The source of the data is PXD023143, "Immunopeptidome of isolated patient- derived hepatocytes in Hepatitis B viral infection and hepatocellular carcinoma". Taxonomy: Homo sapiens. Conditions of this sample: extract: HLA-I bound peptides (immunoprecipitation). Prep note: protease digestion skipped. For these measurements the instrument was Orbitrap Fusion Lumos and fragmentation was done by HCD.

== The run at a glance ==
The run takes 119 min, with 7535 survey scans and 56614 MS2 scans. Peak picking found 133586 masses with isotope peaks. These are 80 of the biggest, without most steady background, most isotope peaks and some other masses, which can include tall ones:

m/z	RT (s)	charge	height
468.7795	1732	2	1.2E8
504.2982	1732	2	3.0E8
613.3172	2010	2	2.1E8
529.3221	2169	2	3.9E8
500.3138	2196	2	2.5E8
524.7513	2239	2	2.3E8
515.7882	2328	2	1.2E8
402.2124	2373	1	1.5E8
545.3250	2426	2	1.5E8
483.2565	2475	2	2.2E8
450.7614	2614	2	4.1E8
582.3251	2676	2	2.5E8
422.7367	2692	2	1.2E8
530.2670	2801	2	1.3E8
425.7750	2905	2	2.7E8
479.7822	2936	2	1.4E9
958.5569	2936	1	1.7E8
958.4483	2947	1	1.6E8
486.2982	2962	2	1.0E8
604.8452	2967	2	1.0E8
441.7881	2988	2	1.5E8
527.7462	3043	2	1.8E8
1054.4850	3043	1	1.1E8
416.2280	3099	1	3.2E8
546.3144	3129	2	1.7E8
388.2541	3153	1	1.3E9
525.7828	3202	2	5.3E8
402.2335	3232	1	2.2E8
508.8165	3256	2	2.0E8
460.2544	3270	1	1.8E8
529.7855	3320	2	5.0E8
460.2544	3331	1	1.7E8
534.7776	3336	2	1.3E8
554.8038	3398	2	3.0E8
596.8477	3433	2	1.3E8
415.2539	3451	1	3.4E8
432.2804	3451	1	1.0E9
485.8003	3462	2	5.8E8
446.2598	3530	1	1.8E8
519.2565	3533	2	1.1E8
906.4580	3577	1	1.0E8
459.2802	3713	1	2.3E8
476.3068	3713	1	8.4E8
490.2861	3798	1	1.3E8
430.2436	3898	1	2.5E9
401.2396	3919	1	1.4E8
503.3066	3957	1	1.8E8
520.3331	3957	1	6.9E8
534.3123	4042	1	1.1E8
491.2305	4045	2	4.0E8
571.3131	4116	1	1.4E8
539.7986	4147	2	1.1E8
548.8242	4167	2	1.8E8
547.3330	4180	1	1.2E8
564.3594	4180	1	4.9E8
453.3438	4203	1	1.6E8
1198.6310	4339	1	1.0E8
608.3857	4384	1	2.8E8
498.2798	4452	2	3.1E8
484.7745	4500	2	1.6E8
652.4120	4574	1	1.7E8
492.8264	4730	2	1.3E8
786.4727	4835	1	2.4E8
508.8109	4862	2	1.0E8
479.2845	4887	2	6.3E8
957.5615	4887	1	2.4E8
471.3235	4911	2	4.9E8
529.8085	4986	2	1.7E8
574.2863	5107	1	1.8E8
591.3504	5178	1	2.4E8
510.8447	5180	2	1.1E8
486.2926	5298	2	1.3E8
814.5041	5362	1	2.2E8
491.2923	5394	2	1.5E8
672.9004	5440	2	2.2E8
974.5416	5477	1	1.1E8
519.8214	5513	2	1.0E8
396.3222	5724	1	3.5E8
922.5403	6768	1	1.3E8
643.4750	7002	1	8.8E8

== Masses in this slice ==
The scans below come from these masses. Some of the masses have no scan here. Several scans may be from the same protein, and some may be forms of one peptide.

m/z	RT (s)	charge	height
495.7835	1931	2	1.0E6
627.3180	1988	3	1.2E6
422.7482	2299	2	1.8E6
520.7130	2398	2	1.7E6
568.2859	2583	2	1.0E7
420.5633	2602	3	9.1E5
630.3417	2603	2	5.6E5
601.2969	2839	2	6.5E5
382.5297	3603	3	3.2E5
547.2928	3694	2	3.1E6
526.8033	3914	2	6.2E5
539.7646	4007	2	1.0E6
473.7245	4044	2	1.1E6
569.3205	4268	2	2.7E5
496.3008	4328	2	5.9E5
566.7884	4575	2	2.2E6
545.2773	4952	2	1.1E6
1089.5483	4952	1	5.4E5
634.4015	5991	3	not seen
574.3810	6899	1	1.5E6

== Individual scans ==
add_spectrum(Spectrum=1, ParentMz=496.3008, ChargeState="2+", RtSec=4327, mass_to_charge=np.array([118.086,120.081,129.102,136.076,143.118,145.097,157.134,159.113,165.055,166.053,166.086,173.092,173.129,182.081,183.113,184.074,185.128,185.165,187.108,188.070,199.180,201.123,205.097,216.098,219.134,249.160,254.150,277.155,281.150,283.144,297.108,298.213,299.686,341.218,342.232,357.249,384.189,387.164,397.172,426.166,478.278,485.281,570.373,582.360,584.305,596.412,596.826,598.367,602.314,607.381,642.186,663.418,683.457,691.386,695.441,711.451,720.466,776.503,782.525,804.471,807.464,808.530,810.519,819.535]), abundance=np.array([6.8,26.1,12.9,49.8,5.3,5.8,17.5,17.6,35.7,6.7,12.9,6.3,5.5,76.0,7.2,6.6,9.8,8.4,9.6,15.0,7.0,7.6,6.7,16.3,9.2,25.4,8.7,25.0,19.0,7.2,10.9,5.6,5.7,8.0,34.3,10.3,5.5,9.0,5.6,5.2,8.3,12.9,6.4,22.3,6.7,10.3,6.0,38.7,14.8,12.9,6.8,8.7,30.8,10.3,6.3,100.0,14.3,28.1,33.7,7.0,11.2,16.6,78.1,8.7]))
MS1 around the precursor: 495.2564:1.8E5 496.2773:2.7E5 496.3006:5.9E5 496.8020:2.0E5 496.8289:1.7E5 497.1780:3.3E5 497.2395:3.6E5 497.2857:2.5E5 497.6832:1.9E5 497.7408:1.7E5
Proposed peptide: SQIRLIVY
Probability: 0.99
Alternative assignments: nothing close
Fragment assignments:
- 711.45: b6
- 810.52: b7
- 182.08: y1
- 136.08: imm. Y
- 598.37: b5
- 782.53: a7
- 683.46: a6
- 776.50: y6
- 281.15: y2
- 216.10: b2
- 485.28: b4
- 663.42: y5
- 570.37: a5
- 299.69: b5²⁺

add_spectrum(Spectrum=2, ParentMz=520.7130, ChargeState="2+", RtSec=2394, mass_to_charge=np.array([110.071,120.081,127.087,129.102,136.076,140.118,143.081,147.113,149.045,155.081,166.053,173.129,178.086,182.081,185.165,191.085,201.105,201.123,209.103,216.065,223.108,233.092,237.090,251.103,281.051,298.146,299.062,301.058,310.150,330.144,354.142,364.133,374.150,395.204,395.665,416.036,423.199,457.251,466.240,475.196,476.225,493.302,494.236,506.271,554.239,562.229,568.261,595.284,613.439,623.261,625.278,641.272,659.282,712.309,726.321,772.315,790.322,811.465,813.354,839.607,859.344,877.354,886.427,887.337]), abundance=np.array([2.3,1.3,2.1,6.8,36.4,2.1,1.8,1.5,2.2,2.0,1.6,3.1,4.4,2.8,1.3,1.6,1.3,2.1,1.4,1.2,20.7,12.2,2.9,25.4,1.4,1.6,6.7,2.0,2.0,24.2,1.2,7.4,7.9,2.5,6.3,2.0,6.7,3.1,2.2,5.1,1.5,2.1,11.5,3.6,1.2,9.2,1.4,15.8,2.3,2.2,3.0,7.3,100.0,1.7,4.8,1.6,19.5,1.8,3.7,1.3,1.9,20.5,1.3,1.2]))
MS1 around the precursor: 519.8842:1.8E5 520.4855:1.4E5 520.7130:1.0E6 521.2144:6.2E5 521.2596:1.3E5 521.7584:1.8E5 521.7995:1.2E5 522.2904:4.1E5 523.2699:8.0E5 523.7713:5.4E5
Proposed peptide: YSMPSTHAM(+15.99)
Probability: 0.99
Alternative assignments: nothing close
Fragment assignments:
- 659.28: y6
- 136.08: imm. Y
- 251.10: b2
- 330.14: y6²⁺
- 223.11: a2
- 877.35: y8
- 790.32: y7
- 595.28: y6-CH4SO
- 233.09: b2-H2O
- 494.24: int(PSTHA)
- 562.23: y5
- 374.15: y3
- 364.13: b3-H2O
- 641.27: y6-H2O
- 423.20: int(PSTH)
- 395.67: y7²⁺
- 475.20: y4
- 726.32: y7-CH4SO
- 813.35: y8-CH4SO
- 237.09: y2
- 110.07: imm. H
- 310.15: y3-CH4SO
- 859.34: y8-H2O
- 298.15: y6-CH4SO²⁺
- 772.32: y7-H2O
- 166.05: y1
- 209.10: int(HA)

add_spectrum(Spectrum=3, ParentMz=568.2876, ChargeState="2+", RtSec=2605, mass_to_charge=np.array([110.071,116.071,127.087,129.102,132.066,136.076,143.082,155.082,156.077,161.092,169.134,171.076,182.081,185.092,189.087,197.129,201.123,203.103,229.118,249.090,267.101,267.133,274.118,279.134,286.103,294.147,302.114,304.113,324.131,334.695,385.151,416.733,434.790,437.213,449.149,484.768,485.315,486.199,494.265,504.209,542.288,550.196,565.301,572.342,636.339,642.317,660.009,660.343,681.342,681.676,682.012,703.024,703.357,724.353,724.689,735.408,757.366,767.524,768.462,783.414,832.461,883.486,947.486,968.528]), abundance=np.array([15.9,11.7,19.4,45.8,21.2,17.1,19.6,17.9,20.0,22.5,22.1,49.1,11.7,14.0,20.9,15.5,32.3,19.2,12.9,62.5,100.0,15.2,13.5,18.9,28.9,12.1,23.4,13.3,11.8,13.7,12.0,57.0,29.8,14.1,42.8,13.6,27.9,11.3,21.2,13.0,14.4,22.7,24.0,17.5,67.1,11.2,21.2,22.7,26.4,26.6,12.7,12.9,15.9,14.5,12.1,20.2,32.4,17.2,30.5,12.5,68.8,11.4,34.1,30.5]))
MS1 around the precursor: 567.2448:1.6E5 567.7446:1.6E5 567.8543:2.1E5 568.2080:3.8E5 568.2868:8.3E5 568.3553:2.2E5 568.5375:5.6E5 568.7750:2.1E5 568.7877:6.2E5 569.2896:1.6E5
Proposed peptide: STDPVAASIM(+15.99)K
Probability: 0.99
Alternative assignments: nothing close
Fragment assignments:
- 832.46: y8
- 636.34: y6
- 416.73: y8²⁺
- 171.08: b2-H2O
- 129.10: y1-H2O
- 947.49: y9
- 768.46: y8-CH4SO
- 286.10: b3-H2O
- 565.30: y5
- 161.09: a2
- 494.27: y4
- 189.09: b2
- 735.41: y7
- 572.34: y6-CH4SO
- 304.11: b3
- 294.15: y2
- 883.49: y9-CH4SO

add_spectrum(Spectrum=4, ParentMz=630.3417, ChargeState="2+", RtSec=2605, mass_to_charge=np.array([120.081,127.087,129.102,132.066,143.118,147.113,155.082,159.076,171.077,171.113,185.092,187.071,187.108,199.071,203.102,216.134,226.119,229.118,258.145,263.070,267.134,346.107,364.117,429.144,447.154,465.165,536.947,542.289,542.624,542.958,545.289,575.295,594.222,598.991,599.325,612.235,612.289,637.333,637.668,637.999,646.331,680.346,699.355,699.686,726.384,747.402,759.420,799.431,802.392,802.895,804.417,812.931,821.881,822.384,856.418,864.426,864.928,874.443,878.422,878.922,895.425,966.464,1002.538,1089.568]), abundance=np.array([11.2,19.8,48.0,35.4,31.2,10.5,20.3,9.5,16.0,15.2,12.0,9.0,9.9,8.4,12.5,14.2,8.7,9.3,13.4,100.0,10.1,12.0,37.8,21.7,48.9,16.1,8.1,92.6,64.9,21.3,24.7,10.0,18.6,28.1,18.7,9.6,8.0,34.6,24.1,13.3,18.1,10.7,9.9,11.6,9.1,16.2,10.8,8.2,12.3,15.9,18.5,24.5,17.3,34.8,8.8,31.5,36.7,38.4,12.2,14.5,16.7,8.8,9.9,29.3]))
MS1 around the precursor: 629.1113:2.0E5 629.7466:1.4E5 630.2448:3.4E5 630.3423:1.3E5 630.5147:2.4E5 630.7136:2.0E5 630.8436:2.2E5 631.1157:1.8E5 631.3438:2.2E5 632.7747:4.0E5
Proposed peptide: AVSKDIANWQK
Probability: 0.99
Alternative assignments: nothing close
Fragment assignments:
- 129.10: y1-H2O
- 874.44: y7
- 143.12: a2
- 1089.57: y9
- 545.29: y9²⁺
- 646.33: y5
- 171.11: b2
- 258.15: b3
- 759.42: y6
- 147.11: y1
- 575.30: y4
- 1002.54: y8
- 799.43: b8

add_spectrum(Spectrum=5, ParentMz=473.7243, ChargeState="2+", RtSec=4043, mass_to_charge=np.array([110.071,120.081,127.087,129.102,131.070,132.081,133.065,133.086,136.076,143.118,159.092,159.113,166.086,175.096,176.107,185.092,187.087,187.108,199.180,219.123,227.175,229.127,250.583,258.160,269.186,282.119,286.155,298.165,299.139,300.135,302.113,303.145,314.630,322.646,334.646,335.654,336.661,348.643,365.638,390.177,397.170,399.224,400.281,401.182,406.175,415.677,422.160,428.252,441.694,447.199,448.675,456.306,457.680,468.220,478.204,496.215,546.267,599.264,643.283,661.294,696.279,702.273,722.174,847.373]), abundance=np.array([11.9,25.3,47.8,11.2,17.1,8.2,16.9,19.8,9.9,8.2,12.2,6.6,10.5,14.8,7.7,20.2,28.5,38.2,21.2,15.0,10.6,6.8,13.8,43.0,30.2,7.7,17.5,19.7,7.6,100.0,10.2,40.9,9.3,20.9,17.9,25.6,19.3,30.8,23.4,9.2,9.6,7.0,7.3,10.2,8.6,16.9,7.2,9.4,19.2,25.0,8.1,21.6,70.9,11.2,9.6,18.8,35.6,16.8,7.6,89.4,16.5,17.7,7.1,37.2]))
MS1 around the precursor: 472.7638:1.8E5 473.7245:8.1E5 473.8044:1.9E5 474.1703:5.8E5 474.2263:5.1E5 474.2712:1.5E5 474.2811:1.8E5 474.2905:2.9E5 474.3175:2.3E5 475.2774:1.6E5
Proposed peptide: VWDVGSHF
Probability: 0.99
Alternative assignments: nothing close
Fragment assignments:
- 661.29: y6
- 258.16: a2
- 303.15: y2
- 847.37: y7
- 546.27: y5
- 120.08: imm. F
- 447.20: y4
- 286.16: b2
- 159.09: imm. W
- 110.07: imm. H
- 166.09: y1
- 401.18: b3
- 390.18: y3
- 282.12: int(GSH)
- 643.28: y6-H2O

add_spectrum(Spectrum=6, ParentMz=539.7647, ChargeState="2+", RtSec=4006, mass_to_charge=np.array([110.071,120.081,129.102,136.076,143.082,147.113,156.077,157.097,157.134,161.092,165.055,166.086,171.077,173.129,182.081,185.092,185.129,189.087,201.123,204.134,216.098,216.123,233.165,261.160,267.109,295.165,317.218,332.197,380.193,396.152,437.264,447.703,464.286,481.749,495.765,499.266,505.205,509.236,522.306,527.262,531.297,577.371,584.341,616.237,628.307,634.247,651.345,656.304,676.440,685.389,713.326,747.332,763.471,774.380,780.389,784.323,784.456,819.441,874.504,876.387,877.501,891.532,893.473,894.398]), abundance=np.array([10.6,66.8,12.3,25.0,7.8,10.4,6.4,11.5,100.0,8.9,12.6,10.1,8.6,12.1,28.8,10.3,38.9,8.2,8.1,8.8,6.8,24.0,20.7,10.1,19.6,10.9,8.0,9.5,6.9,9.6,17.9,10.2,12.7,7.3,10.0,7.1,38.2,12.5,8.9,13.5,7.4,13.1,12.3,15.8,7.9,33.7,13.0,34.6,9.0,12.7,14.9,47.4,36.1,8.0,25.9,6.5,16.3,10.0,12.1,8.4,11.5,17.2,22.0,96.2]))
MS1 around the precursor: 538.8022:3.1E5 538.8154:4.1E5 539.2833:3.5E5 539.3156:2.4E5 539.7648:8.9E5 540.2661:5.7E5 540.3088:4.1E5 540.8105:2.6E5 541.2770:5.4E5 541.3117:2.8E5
Proposed peptide: ALFLEHEGY
Probability: 0.99
Alternative assignments: nothing close
Fragment assignments:
- 157.13: a2
- 894.40: y7
- 120.08: imm. F
- 747.33: y6
- 185.13: b2
- 505.21: y4
- 634.25: y5
- 182.08: y1
- 136.08: imm. Y
- 233.17: int(LF-CO)
- 267.11: int(EH)
- 616.24: y5-H2O
- 527.26: int(FLEH)
- 509.24: int(LEHE)
- 110.07: imm. H
- 447.70: y7²⁺
- 261.16: int(LF)
- 396.15: int(EHE)
- 332.20: b3
- 876.39: y7-H2O
- 380.19: int(LEH)

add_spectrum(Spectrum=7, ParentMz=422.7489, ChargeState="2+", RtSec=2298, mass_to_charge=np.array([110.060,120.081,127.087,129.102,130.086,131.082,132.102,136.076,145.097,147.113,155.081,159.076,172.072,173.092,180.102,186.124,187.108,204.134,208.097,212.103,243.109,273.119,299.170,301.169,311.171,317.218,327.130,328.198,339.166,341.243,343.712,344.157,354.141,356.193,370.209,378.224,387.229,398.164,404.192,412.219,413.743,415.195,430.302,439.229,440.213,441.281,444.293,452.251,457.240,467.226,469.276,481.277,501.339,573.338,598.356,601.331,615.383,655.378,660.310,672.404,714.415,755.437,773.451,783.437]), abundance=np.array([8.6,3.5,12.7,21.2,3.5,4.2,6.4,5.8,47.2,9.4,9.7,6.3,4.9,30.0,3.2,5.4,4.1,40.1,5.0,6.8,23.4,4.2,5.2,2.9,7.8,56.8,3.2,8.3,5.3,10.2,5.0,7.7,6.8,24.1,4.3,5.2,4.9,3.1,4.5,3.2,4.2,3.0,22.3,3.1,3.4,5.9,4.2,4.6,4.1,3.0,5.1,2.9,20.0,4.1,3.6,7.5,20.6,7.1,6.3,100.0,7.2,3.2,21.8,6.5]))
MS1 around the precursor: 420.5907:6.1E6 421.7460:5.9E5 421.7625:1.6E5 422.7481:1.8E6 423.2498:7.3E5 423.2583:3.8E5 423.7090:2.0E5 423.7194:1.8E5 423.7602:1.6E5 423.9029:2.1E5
Proposed peptide: ATGNAILGK
Probability: 0.99
Alternative assignments: nothing close
Fragment assignments:
- 672.40: y7
- 317.22: y3
- 145.10: a2
- 204.13: y2
- 173.09: b2
- 356.19: int(GNAI)
- 243.11: int(GNA)
- 430.30: y4
- 773.45: y8
- 129.10: y1-H2O
- 615.38: y6
- 501.34: y5
- 155.08: b2-H2O
- 147.11: y1
- 344.16: b4
- 655.38: y7-NH3
- 212.10: b3-H2O
- 159.08: int(TG)
- 186.12: y2-H2O
- 378.22: y8-H2O²⁺
- 299.17: int(NAI)
- 172.07: int(GN)
- 387.23: y8²⁺
- 131.08: int(TG-CO)
- 273.12: int(TGN)
- 413.74: prec-H2O²⁺
- 187.11: y2-NH3
- 598.36: y6-NH3
- 130.09: y1-NH3
- 755.44: y8-H2O
- 327.13: b4-NH3
- 398.16: b5-NH3
- 415.20: b5

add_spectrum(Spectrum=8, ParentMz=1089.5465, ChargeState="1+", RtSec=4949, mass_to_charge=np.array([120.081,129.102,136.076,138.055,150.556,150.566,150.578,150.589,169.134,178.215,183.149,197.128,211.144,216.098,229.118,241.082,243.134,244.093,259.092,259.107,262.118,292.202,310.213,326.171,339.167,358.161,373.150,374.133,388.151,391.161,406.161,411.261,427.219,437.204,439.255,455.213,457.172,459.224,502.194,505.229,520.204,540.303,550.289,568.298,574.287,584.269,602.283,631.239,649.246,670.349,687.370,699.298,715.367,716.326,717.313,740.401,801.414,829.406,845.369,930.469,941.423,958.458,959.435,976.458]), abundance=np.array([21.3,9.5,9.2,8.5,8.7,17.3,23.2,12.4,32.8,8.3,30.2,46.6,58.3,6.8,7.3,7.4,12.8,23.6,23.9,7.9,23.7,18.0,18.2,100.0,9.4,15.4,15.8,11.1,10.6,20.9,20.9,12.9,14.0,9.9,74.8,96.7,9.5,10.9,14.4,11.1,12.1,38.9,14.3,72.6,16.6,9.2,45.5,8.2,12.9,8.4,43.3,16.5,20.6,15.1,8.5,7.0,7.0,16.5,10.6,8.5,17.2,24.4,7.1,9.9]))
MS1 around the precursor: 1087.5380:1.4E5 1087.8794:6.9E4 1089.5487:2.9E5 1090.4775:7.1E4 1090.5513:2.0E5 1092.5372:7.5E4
Proposed peptide: LPVEEFNEL
Probability: 0.99
Alternative assignments: nothing close
Fragment assignments:
- 326.17: int(PVE)
- 455.21: int(PVEE)
- 439.26: b4
- 568.30: b5
- 211.14: b2
- 602.28: int(PVEEF)
- 687.37: a6
- 540.30: a5
- 183.15: a2
- 958.46: b8
- 120.08: imm. F
- 391.16: int(EFN)
- 406.16: int(EEF)
- 715.37: b6
- 310.21: b3
- 941.42: b8-NH3
- 829.41: b7
- 373.15: int(EFN-H2O)
- 358.16: int(VEE)
- 716.33: int(PVEEFN)
- 550.29: b5-H2O
- 411.26: a4
- 243.13: y2-H2O
- 520.20: int(EEFN)
- 505.23: y4-NH3
- 388.15: int(EEF-H2O)
- 976.46: y8
- 959.44: y8-NH3
- 801.41: a7

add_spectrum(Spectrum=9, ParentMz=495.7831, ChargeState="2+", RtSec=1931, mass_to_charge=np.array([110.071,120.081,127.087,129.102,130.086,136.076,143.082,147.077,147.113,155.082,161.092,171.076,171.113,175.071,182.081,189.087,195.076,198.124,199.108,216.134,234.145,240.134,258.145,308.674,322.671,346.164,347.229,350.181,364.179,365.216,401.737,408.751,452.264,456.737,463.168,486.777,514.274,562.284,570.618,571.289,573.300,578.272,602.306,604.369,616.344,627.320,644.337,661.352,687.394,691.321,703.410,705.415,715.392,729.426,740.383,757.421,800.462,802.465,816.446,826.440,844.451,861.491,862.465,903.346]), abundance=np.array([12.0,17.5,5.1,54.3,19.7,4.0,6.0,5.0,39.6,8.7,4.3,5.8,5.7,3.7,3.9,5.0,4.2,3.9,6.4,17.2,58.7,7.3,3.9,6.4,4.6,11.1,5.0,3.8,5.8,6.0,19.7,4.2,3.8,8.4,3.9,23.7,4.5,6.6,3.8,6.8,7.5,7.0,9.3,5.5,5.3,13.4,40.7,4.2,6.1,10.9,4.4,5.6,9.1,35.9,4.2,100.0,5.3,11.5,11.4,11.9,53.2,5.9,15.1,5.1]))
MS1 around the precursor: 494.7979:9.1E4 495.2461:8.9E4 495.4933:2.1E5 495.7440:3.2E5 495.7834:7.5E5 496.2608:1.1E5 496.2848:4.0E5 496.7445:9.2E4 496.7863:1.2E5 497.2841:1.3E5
Proposed peptide: SSIREAISK
Probability: 0.99
Alternative assignments: nothing close
Fragment assignments:
- 757.42: b7
- 234.15: y2
- 129.10: y1-H2O
- 844.45: b8
- 644.34: b6
- 147.11: y1
- 729.43: a7
- 486.78: prec-H2O²⁺
- 130.09: y1-NH3
- 216.13: y2-H2O
- 826.44: b8-H2O
- 573.30: b5
- 616.34: a6
- 147.08: a2
- 347.23: y3
- 322.67: b6²⁺
- 703.41: y6
- 408.75: y7²⁺
- 452.26: y8²⁺
- 175.07: b2

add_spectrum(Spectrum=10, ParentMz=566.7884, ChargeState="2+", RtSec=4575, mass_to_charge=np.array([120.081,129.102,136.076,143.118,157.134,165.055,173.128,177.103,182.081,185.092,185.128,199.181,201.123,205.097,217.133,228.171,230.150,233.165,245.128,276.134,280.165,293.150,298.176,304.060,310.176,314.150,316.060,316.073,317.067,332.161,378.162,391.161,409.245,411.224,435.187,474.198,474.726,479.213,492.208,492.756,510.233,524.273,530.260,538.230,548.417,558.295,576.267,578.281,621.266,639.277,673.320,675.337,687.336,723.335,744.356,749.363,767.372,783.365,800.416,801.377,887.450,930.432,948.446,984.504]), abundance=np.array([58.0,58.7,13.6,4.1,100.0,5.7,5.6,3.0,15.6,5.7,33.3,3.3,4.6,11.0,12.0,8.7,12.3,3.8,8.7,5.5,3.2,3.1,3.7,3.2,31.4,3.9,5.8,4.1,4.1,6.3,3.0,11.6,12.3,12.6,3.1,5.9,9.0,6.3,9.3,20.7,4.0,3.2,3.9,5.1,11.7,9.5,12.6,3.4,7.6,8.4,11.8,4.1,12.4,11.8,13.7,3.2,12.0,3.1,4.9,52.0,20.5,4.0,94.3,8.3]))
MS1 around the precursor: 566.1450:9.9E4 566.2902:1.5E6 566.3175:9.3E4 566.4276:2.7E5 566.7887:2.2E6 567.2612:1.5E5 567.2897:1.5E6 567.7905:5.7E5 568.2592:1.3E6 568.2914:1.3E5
Proposed peptide: AIFGADFTKY
Probability: 0.99
Alternative assignments: nothing close
Fragment assignments:
- 157.13: a2
- 948.45: y8
- 120.08: imm. F
- 801.38: y7
- 185.13: b2
- 310.18: y2
- 182.08: y1
- 744.36: y6
- 136.08: imm. Y
- 411.22: y3
- 230.15: int(TK)
- 673.32: y5
- 391.16: int(FGAD)
- 205.10: int(FG)
- 558.30: y4
- 474.73: y8²⁺
- 276.13: int(FGA)
- 930.43: y8-H2O
- 435.19: int(ADFT)
- 293.15: y2-NH3
- 783.37: y7-H2O
- 177.10: int(FG-CO)
Further peaks fit a co-eluting peptide: FPSIYDVKY [z=2] - b2 245.13, b3 332.16, y3 409.25, y4 524.27, y5 687.34, b6 723.34, y6 800.42, y7 887.45, y8 984.50

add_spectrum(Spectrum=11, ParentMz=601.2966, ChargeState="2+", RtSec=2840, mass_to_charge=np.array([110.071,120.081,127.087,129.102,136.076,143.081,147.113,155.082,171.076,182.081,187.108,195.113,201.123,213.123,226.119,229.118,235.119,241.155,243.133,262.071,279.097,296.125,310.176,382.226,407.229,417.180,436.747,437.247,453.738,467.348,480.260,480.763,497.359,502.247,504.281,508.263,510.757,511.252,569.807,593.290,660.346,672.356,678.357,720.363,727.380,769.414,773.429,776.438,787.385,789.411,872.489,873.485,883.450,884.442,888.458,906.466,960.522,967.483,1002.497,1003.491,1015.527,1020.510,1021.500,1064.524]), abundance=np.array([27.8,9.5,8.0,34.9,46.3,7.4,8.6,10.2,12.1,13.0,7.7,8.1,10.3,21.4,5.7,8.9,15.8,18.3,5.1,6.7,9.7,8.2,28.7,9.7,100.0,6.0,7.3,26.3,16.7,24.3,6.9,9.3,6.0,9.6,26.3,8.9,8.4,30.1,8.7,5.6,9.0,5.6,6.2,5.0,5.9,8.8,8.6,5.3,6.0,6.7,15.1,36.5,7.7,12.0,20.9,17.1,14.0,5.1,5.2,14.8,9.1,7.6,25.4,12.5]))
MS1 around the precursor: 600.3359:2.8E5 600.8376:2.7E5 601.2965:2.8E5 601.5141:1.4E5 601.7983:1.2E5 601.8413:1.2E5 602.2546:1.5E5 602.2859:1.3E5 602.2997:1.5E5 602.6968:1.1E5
Proposed peptide: HPKSIDLDNY
Probability: 0.90
Alternative assignments: nothing close
Fragment assignments:
- 136.08: imm. Y
- 110.07: imm. H
- 888.46: b8-H2O
- 906.47: b8
- 453.74: b8²⁺
- 235.12: b2
- 1003.49: b9-NH3
- 182.08: y1
- 1064.52: y9
- 279.10: y2-NH3
- 502.25: b9-NH3²⁺
- 660.35: b6-H2O
- 773.43: b7-H2O
- 510.76: b9²⁺
- 296.13: y2
- 1020.51: b9
- 678.36: b6
- 1002.50: b9-H2O

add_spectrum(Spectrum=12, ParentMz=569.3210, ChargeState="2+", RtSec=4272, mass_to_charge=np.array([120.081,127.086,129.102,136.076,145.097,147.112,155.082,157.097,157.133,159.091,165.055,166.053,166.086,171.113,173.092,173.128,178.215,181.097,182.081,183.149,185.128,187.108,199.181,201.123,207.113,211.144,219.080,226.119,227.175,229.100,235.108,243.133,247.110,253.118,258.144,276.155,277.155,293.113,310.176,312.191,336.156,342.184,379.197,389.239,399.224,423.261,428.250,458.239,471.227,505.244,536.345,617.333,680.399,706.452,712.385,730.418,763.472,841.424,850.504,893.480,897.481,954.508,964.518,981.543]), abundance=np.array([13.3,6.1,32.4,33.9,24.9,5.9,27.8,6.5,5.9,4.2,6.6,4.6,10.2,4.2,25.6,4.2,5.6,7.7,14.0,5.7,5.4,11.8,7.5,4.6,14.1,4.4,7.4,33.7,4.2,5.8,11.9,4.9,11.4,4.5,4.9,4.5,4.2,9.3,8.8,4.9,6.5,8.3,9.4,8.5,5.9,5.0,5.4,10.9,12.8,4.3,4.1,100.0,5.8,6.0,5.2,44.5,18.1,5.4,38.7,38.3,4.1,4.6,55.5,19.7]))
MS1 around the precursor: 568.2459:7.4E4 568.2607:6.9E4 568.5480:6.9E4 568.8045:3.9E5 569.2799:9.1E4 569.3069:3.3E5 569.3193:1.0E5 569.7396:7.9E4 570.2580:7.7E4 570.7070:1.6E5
Proposed peptide: GVMSGGILIYK
Probability: 0.99
Alternative assignments: nothing close
Fragment assignments:
- 964.52: y9-NH3
- 850.50: y8
- 136.08: imm. Y
- 129.10: a2
- 981.54: y9
- 763.47: y7
- 310.18: y2
- 157.10: b2
- 706.45: y6
- 147.11: y1
- 423.26: y3
- 536.35: y4
Further peaks fit a co-eluting peptide: ATAYLPMLEK [z=2] - b2 173.09, y2 276.16, y3 389.24, b6 617.33, y6 730.42, y7 893.48

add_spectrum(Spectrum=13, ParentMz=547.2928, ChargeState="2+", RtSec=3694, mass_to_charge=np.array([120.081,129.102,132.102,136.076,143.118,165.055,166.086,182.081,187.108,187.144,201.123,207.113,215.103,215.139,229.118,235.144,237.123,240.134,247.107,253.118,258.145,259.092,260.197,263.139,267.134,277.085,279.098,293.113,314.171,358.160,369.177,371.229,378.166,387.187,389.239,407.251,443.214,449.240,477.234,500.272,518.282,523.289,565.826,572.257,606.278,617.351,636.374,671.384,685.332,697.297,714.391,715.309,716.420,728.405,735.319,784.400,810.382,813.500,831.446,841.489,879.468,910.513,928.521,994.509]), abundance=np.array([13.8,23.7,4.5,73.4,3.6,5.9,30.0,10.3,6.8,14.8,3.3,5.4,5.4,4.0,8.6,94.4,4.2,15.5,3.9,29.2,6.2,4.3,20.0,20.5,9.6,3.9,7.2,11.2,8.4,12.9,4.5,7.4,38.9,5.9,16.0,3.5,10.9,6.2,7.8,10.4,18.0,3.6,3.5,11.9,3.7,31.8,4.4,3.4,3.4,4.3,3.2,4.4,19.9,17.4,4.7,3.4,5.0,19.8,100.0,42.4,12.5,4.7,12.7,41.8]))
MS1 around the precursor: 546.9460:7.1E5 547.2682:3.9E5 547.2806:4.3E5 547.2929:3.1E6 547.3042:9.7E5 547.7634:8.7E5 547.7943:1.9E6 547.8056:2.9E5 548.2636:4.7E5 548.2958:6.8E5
Proposed peptide: VYDVVEEKL
Probability: 0.99
Alternative assignments: nothing close
Fragment assignments:
- 831.45: y7
- 235.14: a2
- 136.08: imm. Y
- 994.51: y8
- 378.17: b3
- 617.35: y5
- 263.14: b2
- 260.20: y2
- 716.42: y6
- 518.28: y4
- 389.24: y3
- 240.13: int(EK-H2O)
- 358.16: int(VEE)
- 443.21: int(DVVE)
- 500.27: y4-H2O
- 229.12: int(VE)
- 314.17: int(DVV)
- 477.23: b4
- 371.23: y3-H2O
- 279.10: int(YD)
- 187.11: int(DV-CO)
- 449.24: a4
- 258.15: int(EK)
- 387.19: int(EEK)
- 215.10: int(DV)
- 132.10: y1
- 369.18: int(EEK-H2O)
- 259.09: int(EE)
- 201.12: int(VE-CO)

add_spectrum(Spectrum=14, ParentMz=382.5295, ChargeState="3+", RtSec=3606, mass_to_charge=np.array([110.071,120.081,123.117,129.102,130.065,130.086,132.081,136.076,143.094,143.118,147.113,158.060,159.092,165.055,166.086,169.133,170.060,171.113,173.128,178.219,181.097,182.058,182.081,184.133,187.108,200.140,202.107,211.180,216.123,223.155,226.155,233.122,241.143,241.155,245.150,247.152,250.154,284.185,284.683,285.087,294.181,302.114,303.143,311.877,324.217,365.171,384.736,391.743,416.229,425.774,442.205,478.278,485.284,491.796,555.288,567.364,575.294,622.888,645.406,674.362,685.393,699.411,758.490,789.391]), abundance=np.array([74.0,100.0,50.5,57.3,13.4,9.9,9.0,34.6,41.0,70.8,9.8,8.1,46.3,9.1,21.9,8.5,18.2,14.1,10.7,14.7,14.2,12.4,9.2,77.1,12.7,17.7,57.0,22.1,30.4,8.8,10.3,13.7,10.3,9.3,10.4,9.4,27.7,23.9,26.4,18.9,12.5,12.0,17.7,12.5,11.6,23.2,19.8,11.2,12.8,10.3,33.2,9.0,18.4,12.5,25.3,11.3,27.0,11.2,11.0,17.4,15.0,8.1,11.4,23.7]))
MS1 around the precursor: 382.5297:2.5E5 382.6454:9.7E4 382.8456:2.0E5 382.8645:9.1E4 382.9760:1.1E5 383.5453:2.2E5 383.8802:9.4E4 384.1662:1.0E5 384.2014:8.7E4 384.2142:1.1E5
Proposed peptide: AVWDVGSHFK
Probability: 0.99
Alternative assignments: nothing close
Fragment assignments:
- 120.08: imm. F
- 110.07: imm. H
- 143.12: a2
- 129.10: y1-H2O
- 159.09: imm. W
- 216.12: y3²⁺
- 575.29: y5
- 789.39: y7
- 674.36: y6
- 171.11: b2
- 294.18: y2
- 130.09: y1-NH3
- 147.11: y1

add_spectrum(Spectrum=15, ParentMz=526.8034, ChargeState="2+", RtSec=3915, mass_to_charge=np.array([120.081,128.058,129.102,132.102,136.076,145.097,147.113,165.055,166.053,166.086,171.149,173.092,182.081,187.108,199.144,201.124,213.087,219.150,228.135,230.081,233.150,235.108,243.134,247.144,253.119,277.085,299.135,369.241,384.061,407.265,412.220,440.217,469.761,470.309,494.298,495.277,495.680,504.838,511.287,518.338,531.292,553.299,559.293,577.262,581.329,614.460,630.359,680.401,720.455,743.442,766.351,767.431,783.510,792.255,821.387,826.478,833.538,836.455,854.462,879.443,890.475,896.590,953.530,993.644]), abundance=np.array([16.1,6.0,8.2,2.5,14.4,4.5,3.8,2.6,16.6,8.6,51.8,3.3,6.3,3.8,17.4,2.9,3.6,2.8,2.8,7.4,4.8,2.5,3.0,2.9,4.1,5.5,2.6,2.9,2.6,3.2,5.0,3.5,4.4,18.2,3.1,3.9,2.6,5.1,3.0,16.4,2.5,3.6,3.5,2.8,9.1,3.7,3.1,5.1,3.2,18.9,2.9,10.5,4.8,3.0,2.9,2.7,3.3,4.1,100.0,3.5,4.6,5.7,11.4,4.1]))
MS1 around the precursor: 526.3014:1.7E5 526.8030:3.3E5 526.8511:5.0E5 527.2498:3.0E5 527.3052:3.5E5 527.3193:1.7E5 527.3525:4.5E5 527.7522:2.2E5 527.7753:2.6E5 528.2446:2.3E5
Proposed peptide: VVSSVSSFLK
Probability: 0.99
Alternative assignments: nothing close
Fragment assignments:
- 854.46: y8
- 171.15: a2
- 199.14: b2
- 120.08: imm. F
- 953.53: y9
- 767.43: y7
- 581.33: y5
- 129.10: y1-H2O
- 680.40: y6
- 836.46: y8-H2O
- 187.11: int(VS)
- 147.11: y1
- 407.27: y3
- 494.30: y4
- 235.11: int(SF)

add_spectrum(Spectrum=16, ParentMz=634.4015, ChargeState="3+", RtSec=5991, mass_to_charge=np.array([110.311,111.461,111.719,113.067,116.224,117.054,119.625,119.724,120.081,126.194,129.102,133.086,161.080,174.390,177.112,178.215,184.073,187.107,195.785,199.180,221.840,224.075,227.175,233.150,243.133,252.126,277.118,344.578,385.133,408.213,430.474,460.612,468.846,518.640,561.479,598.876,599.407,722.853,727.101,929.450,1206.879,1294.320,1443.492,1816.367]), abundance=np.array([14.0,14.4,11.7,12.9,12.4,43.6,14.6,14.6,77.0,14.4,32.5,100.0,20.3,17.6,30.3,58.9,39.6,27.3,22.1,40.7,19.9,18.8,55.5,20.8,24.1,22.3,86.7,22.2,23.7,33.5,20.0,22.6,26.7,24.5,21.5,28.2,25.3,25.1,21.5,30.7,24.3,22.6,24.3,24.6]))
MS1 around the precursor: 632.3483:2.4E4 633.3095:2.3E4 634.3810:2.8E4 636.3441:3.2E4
Proposed peptide: unknown

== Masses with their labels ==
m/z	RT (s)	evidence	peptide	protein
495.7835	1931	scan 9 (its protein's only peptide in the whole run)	SSIREAISK	ZFP62 (rests on one peptide)
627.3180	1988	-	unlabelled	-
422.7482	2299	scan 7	ATGNAILGK	GIMAP8
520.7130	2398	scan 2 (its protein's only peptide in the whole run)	YSMPSTHAM(+15.99)	SGPP1 (rests on one peptide)
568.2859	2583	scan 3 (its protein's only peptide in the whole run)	STDPVAASIM(+15.99)K	UBXN6 (rests on one peptide)
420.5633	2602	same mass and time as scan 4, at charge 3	AVSKDIANWQK	PRPF6
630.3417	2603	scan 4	AVSKDIANWQK	PRPF6
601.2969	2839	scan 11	HPKSIDLDNY	NFE2L1
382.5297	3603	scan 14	AVWDVGSHFK	ARL17A
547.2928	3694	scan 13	VYDVVEEKL	PTPN4
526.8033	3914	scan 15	VVSSVSSFLK	HEATR5A
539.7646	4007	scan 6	ALFLEHEGY	PANK1 (or a close relative)
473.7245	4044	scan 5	VWDVGSHF	ARL17A
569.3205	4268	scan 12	GVMSGGILIYK	PTPN4
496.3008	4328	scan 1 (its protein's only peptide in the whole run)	SQIRLIVY	FNIP1 (rests on one peptide)
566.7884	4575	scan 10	AIFGADFTKY	GIMAP8
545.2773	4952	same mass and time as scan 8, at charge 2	LPVEEFNEL	NFE2L1
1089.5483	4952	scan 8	LPVEEFNEL	NFE2L1
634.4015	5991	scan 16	unlabelled	-
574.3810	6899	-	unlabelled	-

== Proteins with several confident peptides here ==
- Scans 5 and 14: 2 peptides of ADP-ribosylation factor-like protein 17 (ARL17A, Q8IVW1). These scans cover residues 64-73 of its 177 residues.
- Scans 7 and 10: 2 peptides of GTPase IMAP family member 8 (GIMAP8, Q8ND71). These scans cover residues 25-33 and 550-559 of its 665 residues.
- Scans 8 and 11: 2 peptides of Endoplasmic reticulum membrane sensor NFE2L1 (NFE2L1, Q14494). These scans cover residues 68-77 and 633-641 of its 772 residues.
- Scans 12 and 13: 2 peptides of Tyrosine-protein phosphatase non-receptor type 4 (PTPN4, P29074). These scans cover residues 235-245 and 606-614 of its 926 residues.